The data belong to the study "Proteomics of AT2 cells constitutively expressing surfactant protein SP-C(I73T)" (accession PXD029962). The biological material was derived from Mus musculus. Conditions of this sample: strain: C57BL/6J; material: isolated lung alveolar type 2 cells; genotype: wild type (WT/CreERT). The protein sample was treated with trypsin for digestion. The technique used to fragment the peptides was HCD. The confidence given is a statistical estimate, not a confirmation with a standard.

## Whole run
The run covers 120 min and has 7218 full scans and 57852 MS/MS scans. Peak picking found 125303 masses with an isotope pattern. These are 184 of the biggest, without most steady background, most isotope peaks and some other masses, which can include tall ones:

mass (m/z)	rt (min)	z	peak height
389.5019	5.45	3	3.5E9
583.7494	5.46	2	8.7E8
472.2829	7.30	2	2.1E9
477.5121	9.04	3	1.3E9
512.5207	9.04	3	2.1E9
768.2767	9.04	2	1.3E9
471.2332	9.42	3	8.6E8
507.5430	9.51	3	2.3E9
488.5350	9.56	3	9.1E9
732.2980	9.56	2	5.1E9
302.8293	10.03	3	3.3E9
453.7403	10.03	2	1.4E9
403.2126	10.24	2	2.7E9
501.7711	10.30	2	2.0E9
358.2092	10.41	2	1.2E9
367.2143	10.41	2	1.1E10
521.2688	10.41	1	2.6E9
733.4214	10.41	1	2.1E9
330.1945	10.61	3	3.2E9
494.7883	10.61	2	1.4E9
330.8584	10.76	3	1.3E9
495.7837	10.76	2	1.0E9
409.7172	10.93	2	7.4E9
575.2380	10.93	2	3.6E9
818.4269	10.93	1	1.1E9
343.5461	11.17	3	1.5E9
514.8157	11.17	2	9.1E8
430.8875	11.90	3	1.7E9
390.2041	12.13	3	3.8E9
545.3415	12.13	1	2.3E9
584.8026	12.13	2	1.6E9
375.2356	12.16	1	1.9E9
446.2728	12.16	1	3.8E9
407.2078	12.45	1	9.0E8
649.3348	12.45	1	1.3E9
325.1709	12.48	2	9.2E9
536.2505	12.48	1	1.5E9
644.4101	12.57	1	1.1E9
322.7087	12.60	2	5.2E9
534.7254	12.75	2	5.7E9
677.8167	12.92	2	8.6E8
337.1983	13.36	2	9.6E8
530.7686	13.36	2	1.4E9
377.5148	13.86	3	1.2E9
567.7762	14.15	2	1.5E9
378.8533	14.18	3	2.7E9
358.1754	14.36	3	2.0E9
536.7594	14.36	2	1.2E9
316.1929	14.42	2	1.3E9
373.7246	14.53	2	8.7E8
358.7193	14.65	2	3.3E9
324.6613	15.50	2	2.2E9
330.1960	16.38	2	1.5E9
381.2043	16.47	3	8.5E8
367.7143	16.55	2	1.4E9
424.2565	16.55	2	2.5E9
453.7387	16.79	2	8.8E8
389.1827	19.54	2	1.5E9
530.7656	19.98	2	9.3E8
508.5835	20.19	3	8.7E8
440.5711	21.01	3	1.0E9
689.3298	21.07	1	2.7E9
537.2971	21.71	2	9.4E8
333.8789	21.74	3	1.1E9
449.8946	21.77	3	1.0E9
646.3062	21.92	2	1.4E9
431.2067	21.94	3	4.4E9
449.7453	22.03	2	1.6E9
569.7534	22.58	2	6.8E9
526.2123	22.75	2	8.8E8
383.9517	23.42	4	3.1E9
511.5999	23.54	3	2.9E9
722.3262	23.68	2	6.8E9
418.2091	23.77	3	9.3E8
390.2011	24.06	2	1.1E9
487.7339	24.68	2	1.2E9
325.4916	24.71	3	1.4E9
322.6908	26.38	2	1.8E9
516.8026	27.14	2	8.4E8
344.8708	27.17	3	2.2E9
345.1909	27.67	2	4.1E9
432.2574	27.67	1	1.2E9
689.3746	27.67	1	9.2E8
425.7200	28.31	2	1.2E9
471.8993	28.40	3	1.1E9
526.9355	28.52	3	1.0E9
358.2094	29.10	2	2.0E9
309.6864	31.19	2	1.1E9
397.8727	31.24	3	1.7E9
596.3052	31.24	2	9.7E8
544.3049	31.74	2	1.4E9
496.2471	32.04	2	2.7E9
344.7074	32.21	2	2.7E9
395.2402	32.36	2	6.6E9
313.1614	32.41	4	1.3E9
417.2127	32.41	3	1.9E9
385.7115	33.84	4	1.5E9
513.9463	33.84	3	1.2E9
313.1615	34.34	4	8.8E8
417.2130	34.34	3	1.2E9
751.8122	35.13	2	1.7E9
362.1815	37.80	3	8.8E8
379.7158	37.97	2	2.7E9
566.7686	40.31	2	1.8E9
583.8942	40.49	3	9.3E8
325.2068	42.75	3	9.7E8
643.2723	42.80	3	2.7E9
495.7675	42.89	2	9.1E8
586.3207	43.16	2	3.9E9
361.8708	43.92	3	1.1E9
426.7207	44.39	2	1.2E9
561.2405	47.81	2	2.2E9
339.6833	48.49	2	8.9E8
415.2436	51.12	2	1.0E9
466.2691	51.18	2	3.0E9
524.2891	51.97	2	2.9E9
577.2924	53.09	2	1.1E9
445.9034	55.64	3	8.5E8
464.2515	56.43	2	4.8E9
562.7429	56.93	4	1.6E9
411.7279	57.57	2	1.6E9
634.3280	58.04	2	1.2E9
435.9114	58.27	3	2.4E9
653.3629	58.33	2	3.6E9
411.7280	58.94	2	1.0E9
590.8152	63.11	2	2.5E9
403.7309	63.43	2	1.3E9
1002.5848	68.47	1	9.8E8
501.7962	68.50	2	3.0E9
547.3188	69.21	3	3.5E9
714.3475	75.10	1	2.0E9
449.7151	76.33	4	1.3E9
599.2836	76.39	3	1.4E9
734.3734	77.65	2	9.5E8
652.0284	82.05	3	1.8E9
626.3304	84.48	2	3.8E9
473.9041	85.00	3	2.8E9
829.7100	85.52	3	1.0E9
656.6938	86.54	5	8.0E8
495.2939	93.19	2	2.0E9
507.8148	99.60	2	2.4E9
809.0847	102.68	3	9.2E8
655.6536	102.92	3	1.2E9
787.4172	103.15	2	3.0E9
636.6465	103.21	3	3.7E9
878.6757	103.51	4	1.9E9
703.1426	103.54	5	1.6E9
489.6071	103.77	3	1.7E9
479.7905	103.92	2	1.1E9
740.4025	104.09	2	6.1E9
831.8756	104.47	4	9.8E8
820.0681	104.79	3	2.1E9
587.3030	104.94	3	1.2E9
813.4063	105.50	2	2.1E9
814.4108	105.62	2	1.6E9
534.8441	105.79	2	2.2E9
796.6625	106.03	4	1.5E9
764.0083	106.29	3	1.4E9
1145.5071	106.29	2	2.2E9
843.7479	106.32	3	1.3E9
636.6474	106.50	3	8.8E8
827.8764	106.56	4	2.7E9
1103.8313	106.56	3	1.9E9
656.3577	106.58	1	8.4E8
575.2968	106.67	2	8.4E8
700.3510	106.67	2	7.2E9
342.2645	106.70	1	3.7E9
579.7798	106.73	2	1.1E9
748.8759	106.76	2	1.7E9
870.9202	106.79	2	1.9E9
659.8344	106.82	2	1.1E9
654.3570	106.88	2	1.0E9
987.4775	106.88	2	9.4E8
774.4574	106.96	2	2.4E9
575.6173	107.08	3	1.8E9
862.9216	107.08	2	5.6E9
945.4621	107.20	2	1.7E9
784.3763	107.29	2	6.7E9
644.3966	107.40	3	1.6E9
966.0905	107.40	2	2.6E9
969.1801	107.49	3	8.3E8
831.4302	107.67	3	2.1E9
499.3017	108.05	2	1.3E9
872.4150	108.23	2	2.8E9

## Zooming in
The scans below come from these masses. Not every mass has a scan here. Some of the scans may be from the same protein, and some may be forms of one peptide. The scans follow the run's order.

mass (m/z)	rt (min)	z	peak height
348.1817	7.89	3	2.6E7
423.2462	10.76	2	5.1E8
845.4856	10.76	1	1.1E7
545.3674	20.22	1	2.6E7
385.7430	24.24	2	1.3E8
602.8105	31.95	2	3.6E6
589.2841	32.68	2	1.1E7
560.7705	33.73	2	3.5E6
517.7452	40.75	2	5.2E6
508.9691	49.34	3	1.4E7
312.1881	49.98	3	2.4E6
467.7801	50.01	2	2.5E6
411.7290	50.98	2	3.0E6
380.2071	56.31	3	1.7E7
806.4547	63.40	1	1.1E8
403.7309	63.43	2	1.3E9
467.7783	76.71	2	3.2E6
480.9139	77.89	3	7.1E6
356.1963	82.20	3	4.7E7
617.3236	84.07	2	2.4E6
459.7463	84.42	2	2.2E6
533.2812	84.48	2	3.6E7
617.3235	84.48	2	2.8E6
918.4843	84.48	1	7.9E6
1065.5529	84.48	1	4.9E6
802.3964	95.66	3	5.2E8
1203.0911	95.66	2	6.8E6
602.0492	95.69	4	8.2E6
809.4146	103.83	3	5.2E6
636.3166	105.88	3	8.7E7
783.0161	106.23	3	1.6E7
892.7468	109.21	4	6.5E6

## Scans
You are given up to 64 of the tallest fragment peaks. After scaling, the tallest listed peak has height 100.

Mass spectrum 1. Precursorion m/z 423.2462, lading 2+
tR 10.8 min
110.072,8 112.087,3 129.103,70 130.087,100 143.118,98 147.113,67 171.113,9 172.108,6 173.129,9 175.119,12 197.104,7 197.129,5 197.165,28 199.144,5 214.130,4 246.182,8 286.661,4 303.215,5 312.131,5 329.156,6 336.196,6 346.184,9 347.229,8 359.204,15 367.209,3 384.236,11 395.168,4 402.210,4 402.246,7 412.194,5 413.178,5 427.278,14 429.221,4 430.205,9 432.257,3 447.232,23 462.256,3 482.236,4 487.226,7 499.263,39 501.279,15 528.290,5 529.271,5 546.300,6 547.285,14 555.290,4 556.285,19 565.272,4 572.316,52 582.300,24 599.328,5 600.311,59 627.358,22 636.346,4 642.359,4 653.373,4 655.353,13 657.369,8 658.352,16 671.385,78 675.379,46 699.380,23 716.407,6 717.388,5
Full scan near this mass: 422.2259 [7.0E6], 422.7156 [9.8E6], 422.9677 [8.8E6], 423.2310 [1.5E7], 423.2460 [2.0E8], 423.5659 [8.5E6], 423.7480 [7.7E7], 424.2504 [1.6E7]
ID: GIGRDTVK (99%)
Protein: Carbonyl reductase [NADPH] 2 (Cbr2, P08074)
Ion assignments: imm(R-17) at 112.087; y_1-18 at 129.103; y_1-17 at 130.087; a_2 at 143.118; y_1 at 147.113; b_2 at 171.113; int GR at 214.130; y_2 at 246.182; int GRD at 329.156; y_3 at 347.229; b_4-17 at 367.209; b_4 at 384.236; int GRDT at 430.205; y_4 at 462.256; b_5-17 at 482.236; b_5 at 499.263; a_6 at 572.316; b_6-18 at 582.300; b_6 at 600.311; y_6-18 at 657.369; y_6-17 at 658.352; a_7 at 671.385; y_6 at 675.379; b_7 at 699.380

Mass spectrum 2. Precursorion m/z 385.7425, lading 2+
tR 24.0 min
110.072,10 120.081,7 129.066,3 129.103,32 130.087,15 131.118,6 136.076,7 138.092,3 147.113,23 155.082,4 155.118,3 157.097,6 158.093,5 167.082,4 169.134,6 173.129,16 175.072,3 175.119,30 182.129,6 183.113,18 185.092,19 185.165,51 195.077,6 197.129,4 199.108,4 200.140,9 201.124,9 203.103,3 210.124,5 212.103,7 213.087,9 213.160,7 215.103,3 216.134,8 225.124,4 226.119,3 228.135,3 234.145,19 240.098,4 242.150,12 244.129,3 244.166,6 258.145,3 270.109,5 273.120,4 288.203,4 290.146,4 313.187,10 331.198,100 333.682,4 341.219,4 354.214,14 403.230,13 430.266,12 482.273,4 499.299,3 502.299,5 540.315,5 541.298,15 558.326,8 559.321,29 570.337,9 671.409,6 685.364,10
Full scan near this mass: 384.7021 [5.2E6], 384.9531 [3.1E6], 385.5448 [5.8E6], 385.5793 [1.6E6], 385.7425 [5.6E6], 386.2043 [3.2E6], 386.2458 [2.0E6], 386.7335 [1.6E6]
ID: VIQVPSK (99%)
Protein: Methanethiol oxidase (Selenbp1, P17563) (or a close relative)
Ion assignments: y_1-18 at 129.103; y_1-17 at 130.087; y_1 at 147.113; int PS-28 at 157.097; int PS-18 at 167.082; int VP-28 at 169.134; int PS at 185.092; a_2 at 185.165; int VP at 197.129; int QV-28 at 200.140; b_2 at 213.160; y_2-18 at 216.134; int QV at 228.135; y_2 at 234.145; int IQ at 242.150; y_3-18 at 313.187; y_3 at 331.198; b_3 at 341.219; y_4 at 430.266; y_5-18 at 540.315; y_5-17 at 541.298; y_5 at 558.326; y_6 at 671.409

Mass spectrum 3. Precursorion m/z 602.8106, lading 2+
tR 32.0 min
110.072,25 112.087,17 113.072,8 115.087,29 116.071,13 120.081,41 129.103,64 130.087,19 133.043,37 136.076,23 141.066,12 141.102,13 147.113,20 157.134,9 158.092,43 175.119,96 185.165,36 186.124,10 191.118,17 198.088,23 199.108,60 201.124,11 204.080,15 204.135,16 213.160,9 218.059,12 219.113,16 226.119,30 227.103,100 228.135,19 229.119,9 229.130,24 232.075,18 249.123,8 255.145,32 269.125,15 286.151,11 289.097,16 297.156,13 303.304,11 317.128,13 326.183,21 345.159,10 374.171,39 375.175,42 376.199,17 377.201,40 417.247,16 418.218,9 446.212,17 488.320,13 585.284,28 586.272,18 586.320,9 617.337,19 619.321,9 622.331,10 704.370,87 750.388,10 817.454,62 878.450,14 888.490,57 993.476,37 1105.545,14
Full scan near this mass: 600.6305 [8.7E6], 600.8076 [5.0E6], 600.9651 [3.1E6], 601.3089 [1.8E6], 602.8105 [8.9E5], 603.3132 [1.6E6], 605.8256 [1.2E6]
ID: VGC(cam)ALSSNIQR (99%)
Protein: Methanethiol oxidase (Selenbp1, P17563) (or a close relative)
Ion assignments: imm(R-17) at 112.087; a_2 at 129.103; imm(C(cam)) at 133.043; y_1-17 at 158.092; y_1 at 175.119; y_2-17 at 286.151; int GC(cam)A at 289.097; b_3 at 317.128; int C(cam)AL at 345.159; y_5 at 617.337; y_6 at 704.370; y_7 at 817.454; y_8 at 888.490; y_10 at 1105.545

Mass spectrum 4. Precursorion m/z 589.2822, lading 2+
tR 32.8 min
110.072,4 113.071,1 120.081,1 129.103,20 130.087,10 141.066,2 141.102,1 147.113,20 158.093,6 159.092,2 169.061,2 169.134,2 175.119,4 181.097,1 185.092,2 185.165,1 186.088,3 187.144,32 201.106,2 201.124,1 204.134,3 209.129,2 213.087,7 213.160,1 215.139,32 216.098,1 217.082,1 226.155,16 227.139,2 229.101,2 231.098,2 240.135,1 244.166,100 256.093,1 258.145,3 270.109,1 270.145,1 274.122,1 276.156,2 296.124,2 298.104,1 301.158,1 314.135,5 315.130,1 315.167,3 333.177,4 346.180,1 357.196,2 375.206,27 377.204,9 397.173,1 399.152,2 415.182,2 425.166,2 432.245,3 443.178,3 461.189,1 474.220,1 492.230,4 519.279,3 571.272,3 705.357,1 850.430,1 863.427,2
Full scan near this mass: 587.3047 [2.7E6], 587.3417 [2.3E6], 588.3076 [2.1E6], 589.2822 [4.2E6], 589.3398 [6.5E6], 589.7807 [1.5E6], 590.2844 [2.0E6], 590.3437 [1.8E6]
ID: NAEGTWSVE(cam)K (75%)
Protein: Methanethiol oxidase (Selenbp1, P17563), if the peptide is right
Ion assignments: y_1-18 at 129.103; y_1-17 at 130.087; y_1 at 147.113; a_2 at 158.093; imm(W) at 159.092; b_2-17 at 169.061; b_2 at 186.088; b_3-17 at 298.104; b_3 at 315.130; y_2-18 at 315.167; y_2 at 333.177; y_3 at 432.245; y_4 at 519.279; y_5 at 705.357; y_7 at 863.427

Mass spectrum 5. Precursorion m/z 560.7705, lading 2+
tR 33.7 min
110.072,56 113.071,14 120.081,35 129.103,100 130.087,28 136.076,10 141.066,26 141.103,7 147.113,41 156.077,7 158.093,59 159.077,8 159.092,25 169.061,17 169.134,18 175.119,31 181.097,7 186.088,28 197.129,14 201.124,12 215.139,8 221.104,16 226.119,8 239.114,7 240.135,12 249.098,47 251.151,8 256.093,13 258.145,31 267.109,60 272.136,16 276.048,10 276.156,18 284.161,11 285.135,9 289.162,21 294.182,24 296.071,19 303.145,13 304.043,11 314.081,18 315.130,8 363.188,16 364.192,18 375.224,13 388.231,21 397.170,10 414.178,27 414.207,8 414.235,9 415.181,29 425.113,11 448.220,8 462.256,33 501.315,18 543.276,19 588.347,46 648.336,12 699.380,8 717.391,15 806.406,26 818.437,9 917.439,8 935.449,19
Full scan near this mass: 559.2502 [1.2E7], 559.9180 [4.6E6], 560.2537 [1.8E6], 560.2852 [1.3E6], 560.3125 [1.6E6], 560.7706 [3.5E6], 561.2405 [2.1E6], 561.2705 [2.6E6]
ID: NAEGTWSVEK (99%)
Protein: Methanethiol oxidase (Selenbp1, P17563)
Ion assignments: y_1-18 at 129.103; y_1-17 at 130.087; y_1 at 147.113; a_2 at 158.093; imm(W) at 159.092; b_2-17 at 169.061; b_2 at 186.088; y_2-18 at 258.145; y_2 at 276.156; b_3 at 315.130; y_3 at 375.224; y_4 at 462.256; y_5 at 648.336; y_7 at 806.406; y_8-18 at 917.439; y_8 at 935.449

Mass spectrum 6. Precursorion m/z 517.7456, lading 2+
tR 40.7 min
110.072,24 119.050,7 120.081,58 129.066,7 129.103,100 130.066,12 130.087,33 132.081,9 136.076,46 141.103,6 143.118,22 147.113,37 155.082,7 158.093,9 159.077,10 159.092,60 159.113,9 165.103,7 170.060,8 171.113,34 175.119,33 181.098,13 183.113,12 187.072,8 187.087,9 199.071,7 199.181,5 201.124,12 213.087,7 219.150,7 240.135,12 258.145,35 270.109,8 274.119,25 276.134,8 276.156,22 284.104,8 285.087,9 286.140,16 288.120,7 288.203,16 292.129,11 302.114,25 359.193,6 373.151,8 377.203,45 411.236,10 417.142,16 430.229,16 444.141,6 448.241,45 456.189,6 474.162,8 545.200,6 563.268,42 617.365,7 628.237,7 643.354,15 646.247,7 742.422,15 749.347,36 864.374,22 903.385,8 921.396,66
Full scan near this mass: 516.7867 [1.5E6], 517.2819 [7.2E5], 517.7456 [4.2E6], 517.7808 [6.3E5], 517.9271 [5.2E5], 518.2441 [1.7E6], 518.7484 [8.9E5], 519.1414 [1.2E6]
ID: LGDWDATEK (99%)
Protein: Carbonyl reductase [NADPH] 2 (Cbr2, P08074)
Ion assignments: y_1-18 at 129.103; y_1-17 at 130.087; a_2 at 143.118; y_1 at 147.113; int DA-28 at 159.077; imm(W) at 159.092; b_2 at 171.113; int DA at 187.072; a_3 at 258.145; int DAT-18 at 270.109; int DW-28 at 274.119; y_2 at 276.156; b_3 at 286.140; int DAT at 288.120; int DW at 302.114; y_3-18 at 359.193; int WDA at 373.151; y_3 at 377.203; int DWD at 417.142; y_4-18 at 430.229; y_4 at 448.241; int GDWD at 474.162; y_5 at 563.268; y_6 at 749.347; y_7 at 864.374; y_8-18 at 903.385; y_8 at 921.396

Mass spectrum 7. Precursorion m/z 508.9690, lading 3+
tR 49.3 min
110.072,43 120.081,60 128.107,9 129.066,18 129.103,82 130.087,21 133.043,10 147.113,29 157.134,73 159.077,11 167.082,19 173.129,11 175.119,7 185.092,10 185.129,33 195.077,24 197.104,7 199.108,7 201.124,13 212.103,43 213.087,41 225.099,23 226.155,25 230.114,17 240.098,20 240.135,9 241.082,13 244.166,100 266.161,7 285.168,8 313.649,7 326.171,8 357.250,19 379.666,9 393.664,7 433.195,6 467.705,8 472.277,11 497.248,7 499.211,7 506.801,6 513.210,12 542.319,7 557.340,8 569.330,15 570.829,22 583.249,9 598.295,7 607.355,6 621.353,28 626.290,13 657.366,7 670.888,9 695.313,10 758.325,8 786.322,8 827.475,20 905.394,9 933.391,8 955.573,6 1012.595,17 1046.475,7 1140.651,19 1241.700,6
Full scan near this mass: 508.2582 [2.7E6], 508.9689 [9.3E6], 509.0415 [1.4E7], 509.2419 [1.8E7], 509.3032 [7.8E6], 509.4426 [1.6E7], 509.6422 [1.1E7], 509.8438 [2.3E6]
ID: ALVTGAGKGIGRDT(-h2o)VK (55%); or ALVTGAGKGIGRD(-h2o)TVK (35%)
Protein: Carbonyl reductase [NADPH] 2 (Cbr2, P08074)
Ion assignments for the leading candidate: y_1-18 at 129.103; y_1-17 at 130.087; y_1 at 147.113; a_2 at 157.134; b_2 at 185.129; int TGA-18 at 212.103; int TGA at 230.114; y_10^2 at 506.801; y_11^2 at 542.319; y_12^2 at 570.829; y_13^2 at 621.353; y_6 at 657.366; y_14^2 at 670.888; y_8 at 827.475; y_9 at 955.573; y_10 at 1012.595; y_12 at 1140.651; y_13 at 1241.700

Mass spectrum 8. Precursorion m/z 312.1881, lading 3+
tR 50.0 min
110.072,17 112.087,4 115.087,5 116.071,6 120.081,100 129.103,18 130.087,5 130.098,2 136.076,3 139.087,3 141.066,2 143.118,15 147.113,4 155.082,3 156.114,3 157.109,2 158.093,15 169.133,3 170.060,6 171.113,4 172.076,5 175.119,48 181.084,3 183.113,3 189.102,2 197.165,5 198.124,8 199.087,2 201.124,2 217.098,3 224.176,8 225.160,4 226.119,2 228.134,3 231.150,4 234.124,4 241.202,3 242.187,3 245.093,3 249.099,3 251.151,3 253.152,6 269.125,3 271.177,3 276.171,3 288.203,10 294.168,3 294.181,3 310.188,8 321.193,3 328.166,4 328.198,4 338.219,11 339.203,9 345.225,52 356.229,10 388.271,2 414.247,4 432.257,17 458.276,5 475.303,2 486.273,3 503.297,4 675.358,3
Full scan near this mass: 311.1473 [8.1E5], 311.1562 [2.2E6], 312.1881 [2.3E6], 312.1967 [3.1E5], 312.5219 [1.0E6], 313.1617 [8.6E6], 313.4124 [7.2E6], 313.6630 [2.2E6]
ID: KLNFSGLR (99%)
Protein: Carbonyl reductase [NADPH] 2 (Cbr2, P08074)
Ion assignments: imm(R-17) at 112.087; imm(F) at 120.081; int GL-28 at 143.118; y_1-18 at 157.109; y_1-17 at 158.093; int GL at 171.113; y_1 at 175.119; b_2-18 at 224.176; b_2-17 at 225.160; int LN at 228.134; b_2 at 242.187; y_2-17 at 271.177; y_2 at 288.203; y_3-17 at 328.198; b_3-18 at 338.219; b_3-17 at 339.203; y_3 at 345.225; b_3 at 356.229; y_4-18 at 414.247; y_4 at 432.257; a_4 at 475.303; b_4-17 at 486.273; b_4 at 503.297; y_6-18 at 675.358

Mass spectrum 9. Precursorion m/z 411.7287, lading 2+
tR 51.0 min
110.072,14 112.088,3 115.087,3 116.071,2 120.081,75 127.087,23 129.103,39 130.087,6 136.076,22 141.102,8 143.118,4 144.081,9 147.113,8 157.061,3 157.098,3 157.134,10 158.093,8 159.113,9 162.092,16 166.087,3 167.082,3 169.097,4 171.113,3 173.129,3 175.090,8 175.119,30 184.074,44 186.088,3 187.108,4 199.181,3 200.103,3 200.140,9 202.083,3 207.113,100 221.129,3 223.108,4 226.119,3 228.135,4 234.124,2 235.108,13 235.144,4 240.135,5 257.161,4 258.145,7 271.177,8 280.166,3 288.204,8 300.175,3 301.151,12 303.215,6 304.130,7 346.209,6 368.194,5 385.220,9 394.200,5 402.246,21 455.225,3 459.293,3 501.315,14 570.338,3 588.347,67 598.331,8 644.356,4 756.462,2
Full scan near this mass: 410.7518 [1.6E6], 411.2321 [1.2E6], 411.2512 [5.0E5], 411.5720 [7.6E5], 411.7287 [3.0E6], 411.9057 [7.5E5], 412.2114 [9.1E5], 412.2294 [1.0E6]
ID: SFSVNLR (99%)
Protein: Carbonyl reductase [NADPH] 2 (Cbr2, P08074)
Ion assignments: imm(R-17) at 112.088; imm(F) at 120.081; y_1-17 at 158.093; int SV-28 at 159.113; int SV-18 at 169.097; y_1 at 175.119; int SV at 187.108; int NL-28 at 200.140; a_2 at 207.113; int NL at 228.135; b_2 at 235.108; y_2-17 at 271.177; y_2 at 288.204; int SVN at 301.151; b_3-18 at 304.130; y_3-17 at 385.220; y_3 at 402.246; y_4 at 501.315; y_5-18 at 570.338; y_5 at 588.347

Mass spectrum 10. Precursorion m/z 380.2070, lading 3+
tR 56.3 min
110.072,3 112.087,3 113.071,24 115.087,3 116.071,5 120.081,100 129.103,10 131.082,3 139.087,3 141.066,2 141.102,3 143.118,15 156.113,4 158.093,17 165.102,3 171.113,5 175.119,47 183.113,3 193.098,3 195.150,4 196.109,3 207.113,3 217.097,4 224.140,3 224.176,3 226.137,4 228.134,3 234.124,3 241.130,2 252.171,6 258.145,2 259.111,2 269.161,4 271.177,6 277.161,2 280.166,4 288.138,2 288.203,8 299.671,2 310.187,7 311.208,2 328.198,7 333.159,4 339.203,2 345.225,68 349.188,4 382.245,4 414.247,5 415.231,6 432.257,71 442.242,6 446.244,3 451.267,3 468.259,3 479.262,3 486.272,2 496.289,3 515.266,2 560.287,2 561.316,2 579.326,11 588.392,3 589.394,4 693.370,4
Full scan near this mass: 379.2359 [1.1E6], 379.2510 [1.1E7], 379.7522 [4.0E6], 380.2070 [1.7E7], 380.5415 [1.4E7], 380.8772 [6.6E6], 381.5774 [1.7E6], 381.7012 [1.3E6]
Relative to scan 8, this peptide measures about 204.06 Da heavier. Shared peaks include that scan's y_1, y_2, y_3 and y_4. Shifted by that mass: that scan's b_2 to 446.244 (b_3 here), b_3 to 560.287 (b_4 here).
ID: M(ox)K(cam)LNFSGLR (65%); or (cam)-M(ox)KLNFSGLR (20%)
Protein: Carbonyl reductase [NADPH] 2 (Cbr2, P08074)
Ion assignments for the leading candidate: imm(R-17) at 112.087; imm(F) at 120.081; int GL-28 at 143.118; y_1-17 at 158.093; int GL at 171.113; y_1 at 175.119; int LN at 228.134; int SGL at 258.145; b_2-64 at 269.161; y_2-17 at 271.177; y_2 at 288.203; y_3-17 at 328.198; b_2 at 333.159; y_3 at 345.225; b_3-64 at 382.245; y_4-18 at 414.247; y_4-17 at 415.231; y_4 at 432.257; b_3 at 446.244; y_8^2 at 496.289; b_4 at 560.287; y_5-18 at 561.316; y_5 at 579.326; y_6 at 693.370

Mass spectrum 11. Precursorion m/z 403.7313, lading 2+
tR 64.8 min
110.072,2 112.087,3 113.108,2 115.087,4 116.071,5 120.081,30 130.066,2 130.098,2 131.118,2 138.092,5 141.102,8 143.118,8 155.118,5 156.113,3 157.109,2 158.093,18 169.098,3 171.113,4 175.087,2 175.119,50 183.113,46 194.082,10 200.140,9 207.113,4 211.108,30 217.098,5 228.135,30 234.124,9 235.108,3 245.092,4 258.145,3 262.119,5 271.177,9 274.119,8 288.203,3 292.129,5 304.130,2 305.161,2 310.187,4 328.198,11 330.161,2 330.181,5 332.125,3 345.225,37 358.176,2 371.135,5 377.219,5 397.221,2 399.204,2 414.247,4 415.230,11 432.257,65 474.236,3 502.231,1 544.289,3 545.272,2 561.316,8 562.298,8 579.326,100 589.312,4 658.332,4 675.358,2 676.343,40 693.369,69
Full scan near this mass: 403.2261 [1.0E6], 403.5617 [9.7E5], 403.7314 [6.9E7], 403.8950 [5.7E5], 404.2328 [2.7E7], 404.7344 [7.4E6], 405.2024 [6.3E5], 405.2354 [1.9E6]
Relative to scan 8, the neutral mass is about 128.09 Da lighter. The peaks in common include that scan's y_1, y_2, y_3 and y_4. Moved by the same mass: scan 8's b_3 to 228.135 (b_2 here).
ID: LNFSGLR (99%)
Protein: Carbonyl reductase [NADPH] 2 (Cbr2, P08074)
Ion assignments: imm(R-17) at 112.087; imm(F) at 120.081; int GL-28 at 143.118; y_1-18 at 157.109; y_1-17 at 158.093; int GL at 171.113; y_1 at 175.119; a_2 at 200.140; int FS-28 at 207.113; b_2-17 at 211.108; int FS-18 at 217.098; b_2 at 228.135; int NF-28 at 234.124; int FS at 235.108; int SGL at 258.145; int NF at 262.119; y_2-17 at 271.177; int FSG-18 at 274.119; y_2 at 288.203; int FSG at 292.129; y_3-17 at 328.198; y_3 at 345.225; b_3-17 at 358.176; y_4-18 at 414.247; y_4-17 at 415.230; y_4 at 432.257; b_5-17 at 502.231; y_5-18 at 561.316; y_5-17 at 562.298; y_5 at 579.326; y_6-18 at 675.358; y_6-17 at 676.343; y_6 at 693.369

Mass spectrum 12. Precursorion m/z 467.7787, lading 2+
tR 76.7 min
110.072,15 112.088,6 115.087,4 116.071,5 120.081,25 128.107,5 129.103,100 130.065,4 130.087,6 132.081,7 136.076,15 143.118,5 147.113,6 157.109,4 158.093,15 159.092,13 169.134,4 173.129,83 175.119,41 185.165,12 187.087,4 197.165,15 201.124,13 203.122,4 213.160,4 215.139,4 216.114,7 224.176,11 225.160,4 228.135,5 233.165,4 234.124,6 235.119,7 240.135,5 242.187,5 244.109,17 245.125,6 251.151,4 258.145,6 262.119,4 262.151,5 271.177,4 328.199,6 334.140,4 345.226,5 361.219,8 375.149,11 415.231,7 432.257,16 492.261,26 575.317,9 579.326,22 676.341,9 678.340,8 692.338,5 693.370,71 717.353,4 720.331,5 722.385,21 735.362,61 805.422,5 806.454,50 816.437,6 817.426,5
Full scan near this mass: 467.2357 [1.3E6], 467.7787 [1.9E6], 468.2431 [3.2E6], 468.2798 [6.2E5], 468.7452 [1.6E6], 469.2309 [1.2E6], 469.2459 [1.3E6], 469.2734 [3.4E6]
Same neutral mass as scan 8, in a different charge state, but 27 min later. Recurring here: that scan's b_2, y_1, y_3 and y_4.
ID: KLNFSGLR (99%)
Protein: Carbonyl reductase [NADPH] 2 (Cbr2, P08074)
Ion assignments: imm(R-17) at 112.088; imm(F) at 120.081; y_1-18 at 157.109; y_1-17 at 158.093; y_1 at 175.119; b_2-18 at 224.176; b_2-17 at 225.160; int SGL-18 at 240.135; b_2 at 242.187; int SGL at 258.145; y_2-17 at 271.177; y_3-17 at 328.199; y_3 at 345.226; y_4-17 at 415.231; y_4 at 432.257; y_5 at 579.326; y_6-17 at 676.341; y_6 at 693.370; y_7 at 806.454

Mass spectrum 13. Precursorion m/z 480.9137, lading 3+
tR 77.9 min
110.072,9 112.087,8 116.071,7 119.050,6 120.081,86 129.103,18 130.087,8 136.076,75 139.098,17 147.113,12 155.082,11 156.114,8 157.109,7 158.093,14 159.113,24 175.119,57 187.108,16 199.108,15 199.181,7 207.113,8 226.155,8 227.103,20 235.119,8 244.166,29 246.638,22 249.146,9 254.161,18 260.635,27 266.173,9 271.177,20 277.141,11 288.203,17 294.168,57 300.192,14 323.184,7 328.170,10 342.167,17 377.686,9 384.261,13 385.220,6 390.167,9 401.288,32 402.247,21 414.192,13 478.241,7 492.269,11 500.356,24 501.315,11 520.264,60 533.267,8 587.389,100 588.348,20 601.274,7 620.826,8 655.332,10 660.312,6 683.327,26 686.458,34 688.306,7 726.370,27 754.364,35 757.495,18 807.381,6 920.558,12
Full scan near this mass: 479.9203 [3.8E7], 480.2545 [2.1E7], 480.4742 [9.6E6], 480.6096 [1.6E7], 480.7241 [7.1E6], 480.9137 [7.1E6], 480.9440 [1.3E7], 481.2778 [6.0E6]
Against scan 9, this peptide measures about 618.28 Da heavier. The peaks in common include that scan's y_1, y_2, y_3, y_4 and y_5.
ID: EAFDRSFSVNLR (99%)
Protein: Carbonyl reductase [NADPH] 2 (Cbr2, P08074)
Ion assignments: imm(R-17) at 112.087; imm(F) at 120.081; y_1-18 at 157.109; y_1-17 at 158.093; y_1 at 175.119; y_2-17 at 271.177; y_2 at 288.203; y_3-17 at 385.220; y_3 at 402.247; int RSFS at 478.241; y_4 at 501.315; y_5 at 588.348; b_5-18 at 601.274; y_10^2 at 620.826; b_6-18 at 688.306
Probably co-isolated: RHPEYAVSVLLR, 3+, precursor 480.61. Ions: b_2 at 294.168; y_3 at 401.288; y_4 at 500.356; b_4 at 520.264; y_5 at 587.389; b_5 at 683.327; y_6 at 686.458; b_6 at 754.364; y_7 at 757.495; y_8 at 920.558

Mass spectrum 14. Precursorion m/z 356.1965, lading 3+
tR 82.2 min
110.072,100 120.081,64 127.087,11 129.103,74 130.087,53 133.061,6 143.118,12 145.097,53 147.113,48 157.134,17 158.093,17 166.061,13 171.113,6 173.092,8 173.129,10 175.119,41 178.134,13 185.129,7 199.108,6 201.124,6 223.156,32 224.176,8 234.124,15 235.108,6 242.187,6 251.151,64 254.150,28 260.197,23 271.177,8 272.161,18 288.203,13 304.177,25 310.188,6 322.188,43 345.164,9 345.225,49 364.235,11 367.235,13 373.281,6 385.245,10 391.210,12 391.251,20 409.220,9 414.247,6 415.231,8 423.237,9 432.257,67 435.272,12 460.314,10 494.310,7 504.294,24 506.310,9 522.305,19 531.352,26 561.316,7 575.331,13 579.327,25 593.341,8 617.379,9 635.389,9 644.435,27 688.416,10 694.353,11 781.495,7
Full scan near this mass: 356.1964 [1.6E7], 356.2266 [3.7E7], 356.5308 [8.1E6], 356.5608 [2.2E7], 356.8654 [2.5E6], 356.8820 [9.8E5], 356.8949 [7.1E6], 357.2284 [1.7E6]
Relative to scan 12, the neutral mass is about 132.02 Da heavier. Recurring here: scan 12's y_1, y_3, y_4 and y_5.
ID: MKLN(deam)FSGLR (95%)
Protein: Carbonyl reductase [NADPH] 2 (Cbr2, P08074)
Ion assignments: imm(F) at 120.081; y_1-17 at 158.093; y_1 at 175.119; y_2-17 at 271.177; y_2 at 288.203; y_3 at 345.225; y_4-18 at 414.247; y_4-17 at 415.231; y_4 at 432.257; y_5-18 at 561.316; y_5 at 579.327; y_6 at 694.353

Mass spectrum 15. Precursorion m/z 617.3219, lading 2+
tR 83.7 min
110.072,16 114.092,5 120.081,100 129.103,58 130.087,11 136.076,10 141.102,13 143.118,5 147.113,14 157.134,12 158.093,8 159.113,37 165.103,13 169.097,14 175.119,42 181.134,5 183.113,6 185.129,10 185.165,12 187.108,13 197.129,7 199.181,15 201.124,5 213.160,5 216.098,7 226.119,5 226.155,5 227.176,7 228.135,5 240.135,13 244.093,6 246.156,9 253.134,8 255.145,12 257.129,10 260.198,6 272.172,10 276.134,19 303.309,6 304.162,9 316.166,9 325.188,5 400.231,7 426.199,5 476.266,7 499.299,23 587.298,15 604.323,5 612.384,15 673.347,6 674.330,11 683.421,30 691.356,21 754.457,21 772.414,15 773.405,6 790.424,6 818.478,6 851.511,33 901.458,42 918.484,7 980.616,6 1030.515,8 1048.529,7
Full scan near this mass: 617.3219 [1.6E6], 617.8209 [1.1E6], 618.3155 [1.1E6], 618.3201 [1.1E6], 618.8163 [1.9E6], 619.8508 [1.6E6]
ID: not identified

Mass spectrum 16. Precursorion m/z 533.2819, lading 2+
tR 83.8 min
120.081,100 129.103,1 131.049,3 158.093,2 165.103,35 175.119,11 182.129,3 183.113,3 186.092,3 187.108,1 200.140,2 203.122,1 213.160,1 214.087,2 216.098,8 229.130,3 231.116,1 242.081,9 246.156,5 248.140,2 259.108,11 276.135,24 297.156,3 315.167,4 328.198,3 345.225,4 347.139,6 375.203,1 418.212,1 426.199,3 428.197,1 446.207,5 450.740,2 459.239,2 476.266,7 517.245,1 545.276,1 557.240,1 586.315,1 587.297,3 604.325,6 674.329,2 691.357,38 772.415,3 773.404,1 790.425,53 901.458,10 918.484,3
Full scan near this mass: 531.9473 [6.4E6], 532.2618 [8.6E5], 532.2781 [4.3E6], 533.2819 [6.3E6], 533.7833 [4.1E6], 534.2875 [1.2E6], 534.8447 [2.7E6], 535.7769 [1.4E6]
ID: FQVSQMVAR (99%)
Protein: Carbonyl reductase [NADPH] 2 (Cbr2, P08074)
Ion assignments: imm(F) at 120.081; y_1-17 at 158.093; y_1 at 175.119; int VS at 187.108; int MV-28 at 203.122; int SQ at 216.098; y_2-17 at 229.130; int MV at 231.116; y_2 at 246.156; a_2 at 248.140; b_2-17 at 259.108; b_2 at 276.135; int QVS-18 at 297.156; int QVS at 315.167; y_3-17 at 328.198; y_3 at 345.225; int SQM at 347.139; b_3 at 375.203; int VSQM at 446.207; y_8-18^2 at 450.740; y_4-17 at 459.239; y_4 at 476.266; y_5-17 at 587.297; y_5 at 604.325; y_6-17 at 674.329; y_6 at 691.357; y_7-18 at 772.415; y_7-17 at 773.404; y_7 at 790.425; y_8-17 at 901.458; y_8 at 918.484

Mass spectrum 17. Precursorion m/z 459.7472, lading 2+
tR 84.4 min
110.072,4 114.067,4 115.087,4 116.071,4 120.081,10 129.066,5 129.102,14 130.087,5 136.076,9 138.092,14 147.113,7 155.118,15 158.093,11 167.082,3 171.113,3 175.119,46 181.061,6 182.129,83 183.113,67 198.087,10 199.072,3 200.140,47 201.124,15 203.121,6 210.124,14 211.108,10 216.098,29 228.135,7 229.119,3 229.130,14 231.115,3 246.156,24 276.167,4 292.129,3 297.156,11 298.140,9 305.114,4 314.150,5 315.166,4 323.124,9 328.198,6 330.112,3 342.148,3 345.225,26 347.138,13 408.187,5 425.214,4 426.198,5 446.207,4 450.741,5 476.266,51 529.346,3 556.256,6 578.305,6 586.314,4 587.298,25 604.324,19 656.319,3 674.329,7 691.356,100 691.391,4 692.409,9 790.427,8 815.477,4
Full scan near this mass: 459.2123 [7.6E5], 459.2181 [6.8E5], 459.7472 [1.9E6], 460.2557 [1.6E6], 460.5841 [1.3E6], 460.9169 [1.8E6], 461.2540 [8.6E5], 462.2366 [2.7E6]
Compared with scan 16, this peptide measures about 147.07 Da lighter. Shared peaks include scan 16's y_1, y_2, y_3, y_4, y_5, y_6 and y_7. Shifted by that mass: scan 16's b_3 to 228.135 (b_2 here).
ID: QVSQMVAR (99%)
Protein: Carbonyl reductase [NADPH] 2 (Cbr2, P08074)
Ion assignments: y_1-17 at 158.093; int VA at 171.113; y_1 at 175.119; int SQ-18 at 198.087; a_2 at 200.140; int MV-28 at 203.121; b_2-18 at 210.124; b_2-17 at 211.108; int SQ at 216.098; b_2 at 228.135; y_2-17 at 229.130; int MV at 231.115; y_2 at 246.156; b_3-18 at 297.156; b_3-17 at 298.140; b_3 at 315.166; y_3-17 at 328.198; y_3 at 345.225; int SQM at 347.138; b_4-18 at 425.214; b_4-17 at 426.198; int VSQM at 446.207; p-18^2 at 450.741; y_4 at 476.266; b_5-18 at 556.256; y_5-17 at 587.298; y_5 at 604.324; y_6-17 at 674.329; y_6 at 691.356; y_7 at 790.427

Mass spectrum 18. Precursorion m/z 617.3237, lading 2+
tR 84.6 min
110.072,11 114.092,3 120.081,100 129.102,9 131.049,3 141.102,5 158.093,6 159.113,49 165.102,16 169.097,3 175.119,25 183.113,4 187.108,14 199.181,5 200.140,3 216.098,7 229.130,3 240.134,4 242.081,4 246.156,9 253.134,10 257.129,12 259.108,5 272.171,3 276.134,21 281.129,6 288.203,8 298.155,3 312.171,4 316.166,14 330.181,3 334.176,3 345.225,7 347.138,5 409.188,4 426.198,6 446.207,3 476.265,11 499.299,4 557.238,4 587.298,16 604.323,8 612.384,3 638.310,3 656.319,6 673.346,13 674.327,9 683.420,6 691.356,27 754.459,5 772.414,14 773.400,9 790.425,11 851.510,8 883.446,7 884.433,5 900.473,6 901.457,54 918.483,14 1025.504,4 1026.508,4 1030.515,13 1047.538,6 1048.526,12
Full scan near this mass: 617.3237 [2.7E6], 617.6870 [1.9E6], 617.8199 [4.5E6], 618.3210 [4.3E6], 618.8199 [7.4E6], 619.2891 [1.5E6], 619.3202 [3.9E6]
ID: no reliable match

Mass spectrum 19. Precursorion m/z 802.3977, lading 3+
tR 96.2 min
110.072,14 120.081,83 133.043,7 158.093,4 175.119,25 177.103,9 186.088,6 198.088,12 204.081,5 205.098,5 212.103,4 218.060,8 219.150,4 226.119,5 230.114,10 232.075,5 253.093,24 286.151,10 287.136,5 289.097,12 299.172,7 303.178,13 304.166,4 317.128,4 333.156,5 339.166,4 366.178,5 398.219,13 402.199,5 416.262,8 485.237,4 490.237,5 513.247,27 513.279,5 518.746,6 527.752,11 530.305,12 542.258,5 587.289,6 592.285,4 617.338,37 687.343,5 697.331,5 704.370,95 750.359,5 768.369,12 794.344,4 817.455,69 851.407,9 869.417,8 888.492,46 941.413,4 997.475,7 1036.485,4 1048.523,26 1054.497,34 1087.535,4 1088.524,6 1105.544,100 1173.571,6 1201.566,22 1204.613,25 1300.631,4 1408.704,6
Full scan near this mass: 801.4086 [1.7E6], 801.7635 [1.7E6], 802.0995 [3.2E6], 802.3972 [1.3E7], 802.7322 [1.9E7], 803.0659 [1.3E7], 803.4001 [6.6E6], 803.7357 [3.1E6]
Compared with scan 3, the neutral mass is about 1200.56 Da heavier. The peaks in common include scan 3's y_1, y_5, y_6, y_7, y_8 and y_10.
ID: FLHDPSATQGFVGC(cam)ALSSNIQR (99%)
Protein: Methanethiol oxidase (Selenbp1, P17563) (or a close relative)
Ion assignments: imm(H) at 110.072; imm(F) at 120.081; imm(C(cam)) at 133.043; y_1-17 at 158.093; y_1 at 175.119; int GF-28 at 177.103; int QG at 186.088; int C(cam)A-28 at 204.081; int GF at 205.098; int TQ-18 at 212.103; int GC(cam) at 218.060; int TQ at 230.114; int C(cam)A at 232.075; int HD at 253.093; y_2-17 at 286.151; int TQG at 287.136; int GC(cam)A at 289.097; y_2 at 303.178; int GFV at 304.166; int VGC(cam) at 317.128; int QGF at 333.156; int LHD at 366.178; b_3 at 398.219; int LSSN at 402.199; y_3 at 416.262; int PSATQ at 485.237; b_9-18^2 at 490.237; b_4 at 513.247; y_4-17 at 513.279; b_10-18^2 at 518.746; b_10^2 at 527.752; y_4 at 530.305; int PSATQG at 542.258; b_5-18 at 592.285; y_5 at 617.338; y_6-17 at 687.343; b_6 at 697.331; y_6 at 704.370; b_7-18 at 750.359; b_7 at 768.369; y_7 at 817.455; b_16^2 at 851.407; b_8 at 869.417; y_8 at 888.492; b_9 at 997.475; b_10-18 at 1036.485; y_9 at 1048.523; b_10 at 1054.497; y_10-18 at 1087.535; y_10-17 at 1088.524; y_10 at 1105.544; a_11 at 1173.571; b_11 at 1201.566; y_11 at 1204.613; b_12 at 1300.631; y_13 at 1408.704

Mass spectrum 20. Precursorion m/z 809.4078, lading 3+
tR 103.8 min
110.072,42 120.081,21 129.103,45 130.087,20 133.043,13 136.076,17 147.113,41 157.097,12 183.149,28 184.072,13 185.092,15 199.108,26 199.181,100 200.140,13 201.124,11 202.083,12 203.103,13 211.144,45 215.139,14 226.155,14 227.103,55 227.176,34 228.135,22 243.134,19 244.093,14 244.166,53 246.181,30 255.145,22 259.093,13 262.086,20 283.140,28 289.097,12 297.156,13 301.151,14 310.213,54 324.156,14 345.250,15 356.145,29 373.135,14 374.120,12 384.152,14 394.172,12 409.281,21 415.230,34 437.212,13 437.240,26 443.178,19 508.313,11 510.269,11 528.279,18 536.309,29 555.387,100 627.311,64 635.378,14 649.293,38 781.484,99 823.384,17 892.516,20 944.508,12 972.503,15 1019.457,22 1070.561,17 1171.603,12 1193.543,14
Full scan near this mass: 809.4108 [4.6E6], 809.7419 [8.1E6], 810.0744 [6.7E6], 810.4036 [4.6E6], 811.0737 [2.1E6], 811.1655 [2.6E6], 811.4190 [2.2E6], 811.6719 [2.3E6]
ID: GGSVQVLEDQELTC(cam)Q(deam)PEPLVVK (90%)
Protein: Methanethiol oxidase (Selenbp1, P17563) (or a close relative)
Ion assignments: y_1-18 at 129.103; y_1-17 at 130.087; imm(C(cam)) at 133.043; y_1 at 147.113; b_3-18 at 184.072; b_3 at 202.083; y_2 at 246.181; b_4-18 at 283.140; b_4 at 301.151; int PLV at 310.213; int PEP at 324.156; y_3 at 345.250; int Q(deam)PE at 356.145; int EDQ at 373.135; int PLVV at 409.281; int PEPL at 437.240; b_6-18 at 510.269; b_6 at 528.279; int PEPLV at 536.309; y_5 at 555.387; int PEPLVV at 635.378; y_7 at 781.484; y_8-18 at 892.516; y_9 at 1070.561; y_10 at 1171.603

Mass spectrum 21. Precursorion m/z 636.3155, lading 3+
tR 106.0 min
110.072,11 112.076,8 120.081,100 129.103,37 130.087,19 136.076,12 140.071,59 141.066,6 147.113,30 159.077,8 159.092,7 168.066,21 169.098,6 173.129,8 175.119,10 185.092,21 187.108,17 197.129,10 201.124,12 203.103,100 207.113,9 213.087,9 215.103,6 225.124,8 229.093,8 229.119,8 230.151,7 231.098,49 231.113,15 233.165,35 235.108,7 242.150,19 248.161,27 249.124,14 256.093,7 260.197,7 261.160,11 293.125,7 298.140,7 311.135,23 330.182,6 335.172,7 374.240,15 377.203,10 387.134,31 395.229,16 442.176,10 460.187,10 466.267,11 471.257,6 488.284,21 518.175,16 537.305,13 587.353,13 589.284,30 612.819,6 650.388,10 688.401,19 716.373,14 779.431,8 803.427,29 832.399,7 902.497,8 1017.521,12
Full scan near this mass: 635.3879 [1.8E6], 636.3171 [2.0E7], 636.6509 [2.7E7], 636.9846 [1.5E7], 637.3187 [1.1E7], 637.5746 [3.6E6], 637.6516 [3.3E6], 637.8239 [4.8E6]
ID: EGSMMLQIDVDTVNGGLK (99%)
Protein: Methanethiol oxidase (Selenbp1, P17563)
Ion assignments: y_1-18 at 129.103; y_1-17 at 130.087; y_1 at 147.113; a_2 at 159.077; int NGG at 229.093; b_3-18 at 256.093; y_2 at 260.197; y_4 at 374.240; b_4-18 at 387.134; y_5-17 at 471.257; y_5 at 488.284; b_5-18 at 518.175; y_6 at 587.353; y_7 at 688.401; y_8 at 803.427; y_9 at 902.497; y_10 at 1017.521

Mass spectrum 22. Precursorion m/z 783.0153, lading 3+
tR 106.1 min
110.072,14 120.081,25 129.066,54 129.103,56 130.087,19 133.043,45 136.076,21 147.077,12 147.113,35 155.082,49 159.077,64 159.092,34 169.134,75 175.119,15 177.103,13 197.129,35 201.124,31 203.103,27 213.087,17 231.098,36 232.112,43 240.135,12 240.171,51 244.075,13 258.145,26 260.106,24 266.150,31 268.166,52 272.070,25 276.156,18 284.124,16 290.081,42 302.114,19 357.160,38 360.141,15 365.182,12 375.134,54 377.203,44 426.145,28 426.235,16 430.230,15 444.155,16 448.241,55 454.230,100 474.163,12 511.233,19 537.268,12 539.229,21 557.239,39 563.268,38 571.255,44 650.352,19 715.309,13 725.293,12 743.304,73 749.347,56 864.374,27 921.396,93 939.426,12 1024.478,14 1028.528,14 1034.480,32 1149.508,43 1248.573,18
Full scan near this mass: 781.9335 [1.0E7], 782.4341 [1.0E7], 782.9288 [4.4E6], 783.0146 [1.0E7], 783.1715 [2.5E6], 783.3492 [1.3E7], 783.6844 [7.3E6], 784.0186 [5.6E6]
ID: unknown

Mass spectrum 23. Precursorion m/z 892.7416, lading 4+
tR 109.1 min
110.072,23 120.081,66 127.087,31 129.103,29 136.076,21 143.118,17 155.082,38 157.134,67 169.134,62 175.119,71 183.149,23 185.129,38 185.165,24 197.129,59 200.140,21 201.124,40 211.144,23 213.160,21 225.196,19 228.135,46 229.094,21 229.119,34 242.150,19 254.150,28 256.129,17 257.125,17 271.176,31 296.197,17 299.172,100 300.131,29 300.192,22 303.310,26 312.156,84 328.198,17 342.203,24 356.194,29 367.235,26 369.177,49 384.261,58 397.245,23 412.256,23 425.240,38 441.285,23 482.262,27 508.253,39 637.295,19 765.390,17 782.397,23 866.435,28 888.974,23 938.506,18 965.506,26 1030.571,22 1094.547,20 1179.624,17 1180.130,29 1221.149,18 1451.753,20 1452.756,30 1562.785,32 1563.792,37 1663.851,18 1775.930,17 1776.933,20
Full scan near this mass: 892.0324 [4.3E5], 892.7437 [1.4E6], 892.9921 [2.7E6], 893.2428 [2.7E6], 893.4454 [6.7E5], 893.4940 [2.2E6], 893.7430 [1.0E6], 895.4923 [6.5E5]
ID: not identified

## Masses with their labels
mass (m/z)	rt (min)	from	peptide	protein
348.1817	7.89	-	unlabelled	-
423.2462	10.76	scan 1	GIGRDTVK	Cbr2
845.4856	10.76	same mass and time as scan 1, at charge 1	GIGRDTVK	Cbr2
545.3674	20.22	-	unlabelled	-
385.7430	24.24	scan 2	VIQVPSK	Selenbp1 (or a close relative)
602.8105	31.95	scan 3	VGC(cam)ALSSNIQR	Selenbp1 (or a close relative)
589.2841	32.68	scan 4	NAEGTWSVE(cam)K (uncertain)	Selenbp1, if the peptide is right
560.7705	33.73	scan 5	NAEGTWSVEK	Selenbp1
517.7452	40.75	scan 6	LGDWDATEK	Cbr2
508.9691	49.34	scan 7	ALVTGAGKGIGRDT(-h2o)VK (site uncertain)	Cbr2
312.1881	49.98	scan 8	KLNFSGLR	Cbr2
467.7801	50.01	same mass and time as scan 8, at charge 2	KLNFSGLR	Cbr2
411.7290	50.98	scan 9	SFSVNLR	Cbr2
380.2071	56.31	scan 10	M(ox)K(cam)LNFSGLR (site uncertain)	Cbr2
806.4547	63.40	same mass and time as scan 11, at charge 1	LNFSGLR	Cbr2
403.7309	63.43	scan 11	LNFSGLR	Cbr2
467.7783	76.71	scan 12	KLNFSGLR	Cbr2
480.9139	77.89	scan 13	EAFDRSFSVNLR	Cbr2
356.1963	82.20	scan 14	MKLN(deam)FSGLR	Cbr2
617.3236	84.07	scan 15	unlabelled	-
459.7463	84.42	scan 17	QVSQMVAR	Cbr2
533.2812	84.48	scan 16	FQVSQMVAR	Cbr2
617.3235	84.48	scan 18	unlabelled	-
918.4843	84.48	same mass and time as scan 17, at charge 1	QVSQMVAR	Cbr2
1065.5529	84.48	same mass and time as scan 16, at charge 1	FQVSQMVAR	Cbr2
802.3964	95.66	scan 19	FLHDPSATQGFVGC(cam)ALSSNIQR	Selenbp1 (or a close relative)
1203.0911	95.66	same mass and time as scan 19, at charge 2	FLHDPSATQGFVGC(cam)ALSSNIQR	Selenbp1 (or a close relative)
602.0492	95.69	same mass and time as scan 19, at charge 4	FLHDPSATQGFVGC(cam)ALSSNIQR	Selenbp1 (or a close relative)
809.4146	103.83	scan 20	GGSVQVLEDQELTC(cam)Q(deam)PEPLVVK	Selenbp1 (or a close relative)
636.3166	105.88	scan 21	EGSMMLQIDVDTVNGGLK	Selenbp1
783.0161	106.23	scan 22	unlabelled	-
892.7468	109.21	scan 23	unlabelled	-

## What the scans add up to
- Scans 1, 6, 7, 8, 9, 10, 11, 12, 13, 14, 16 and 17: 10 peptides of Carbonyl reductase [NADPH] 2 (Cbr2, P08074). These scans cover residues 1-25, 61-69, 98-109 and 112-120 of its 244 residues.
- Scans 2, 3, 5, 19, 20 and 21: 6 peptides of Methanethiol oxidase (Selenbp1, P17563). These scans cover residues 255-276, 280-296, 358-379 and 420-437 of its 472 residues. 4 of the peptides could also come from a close relative. Scan 4 may belong here too.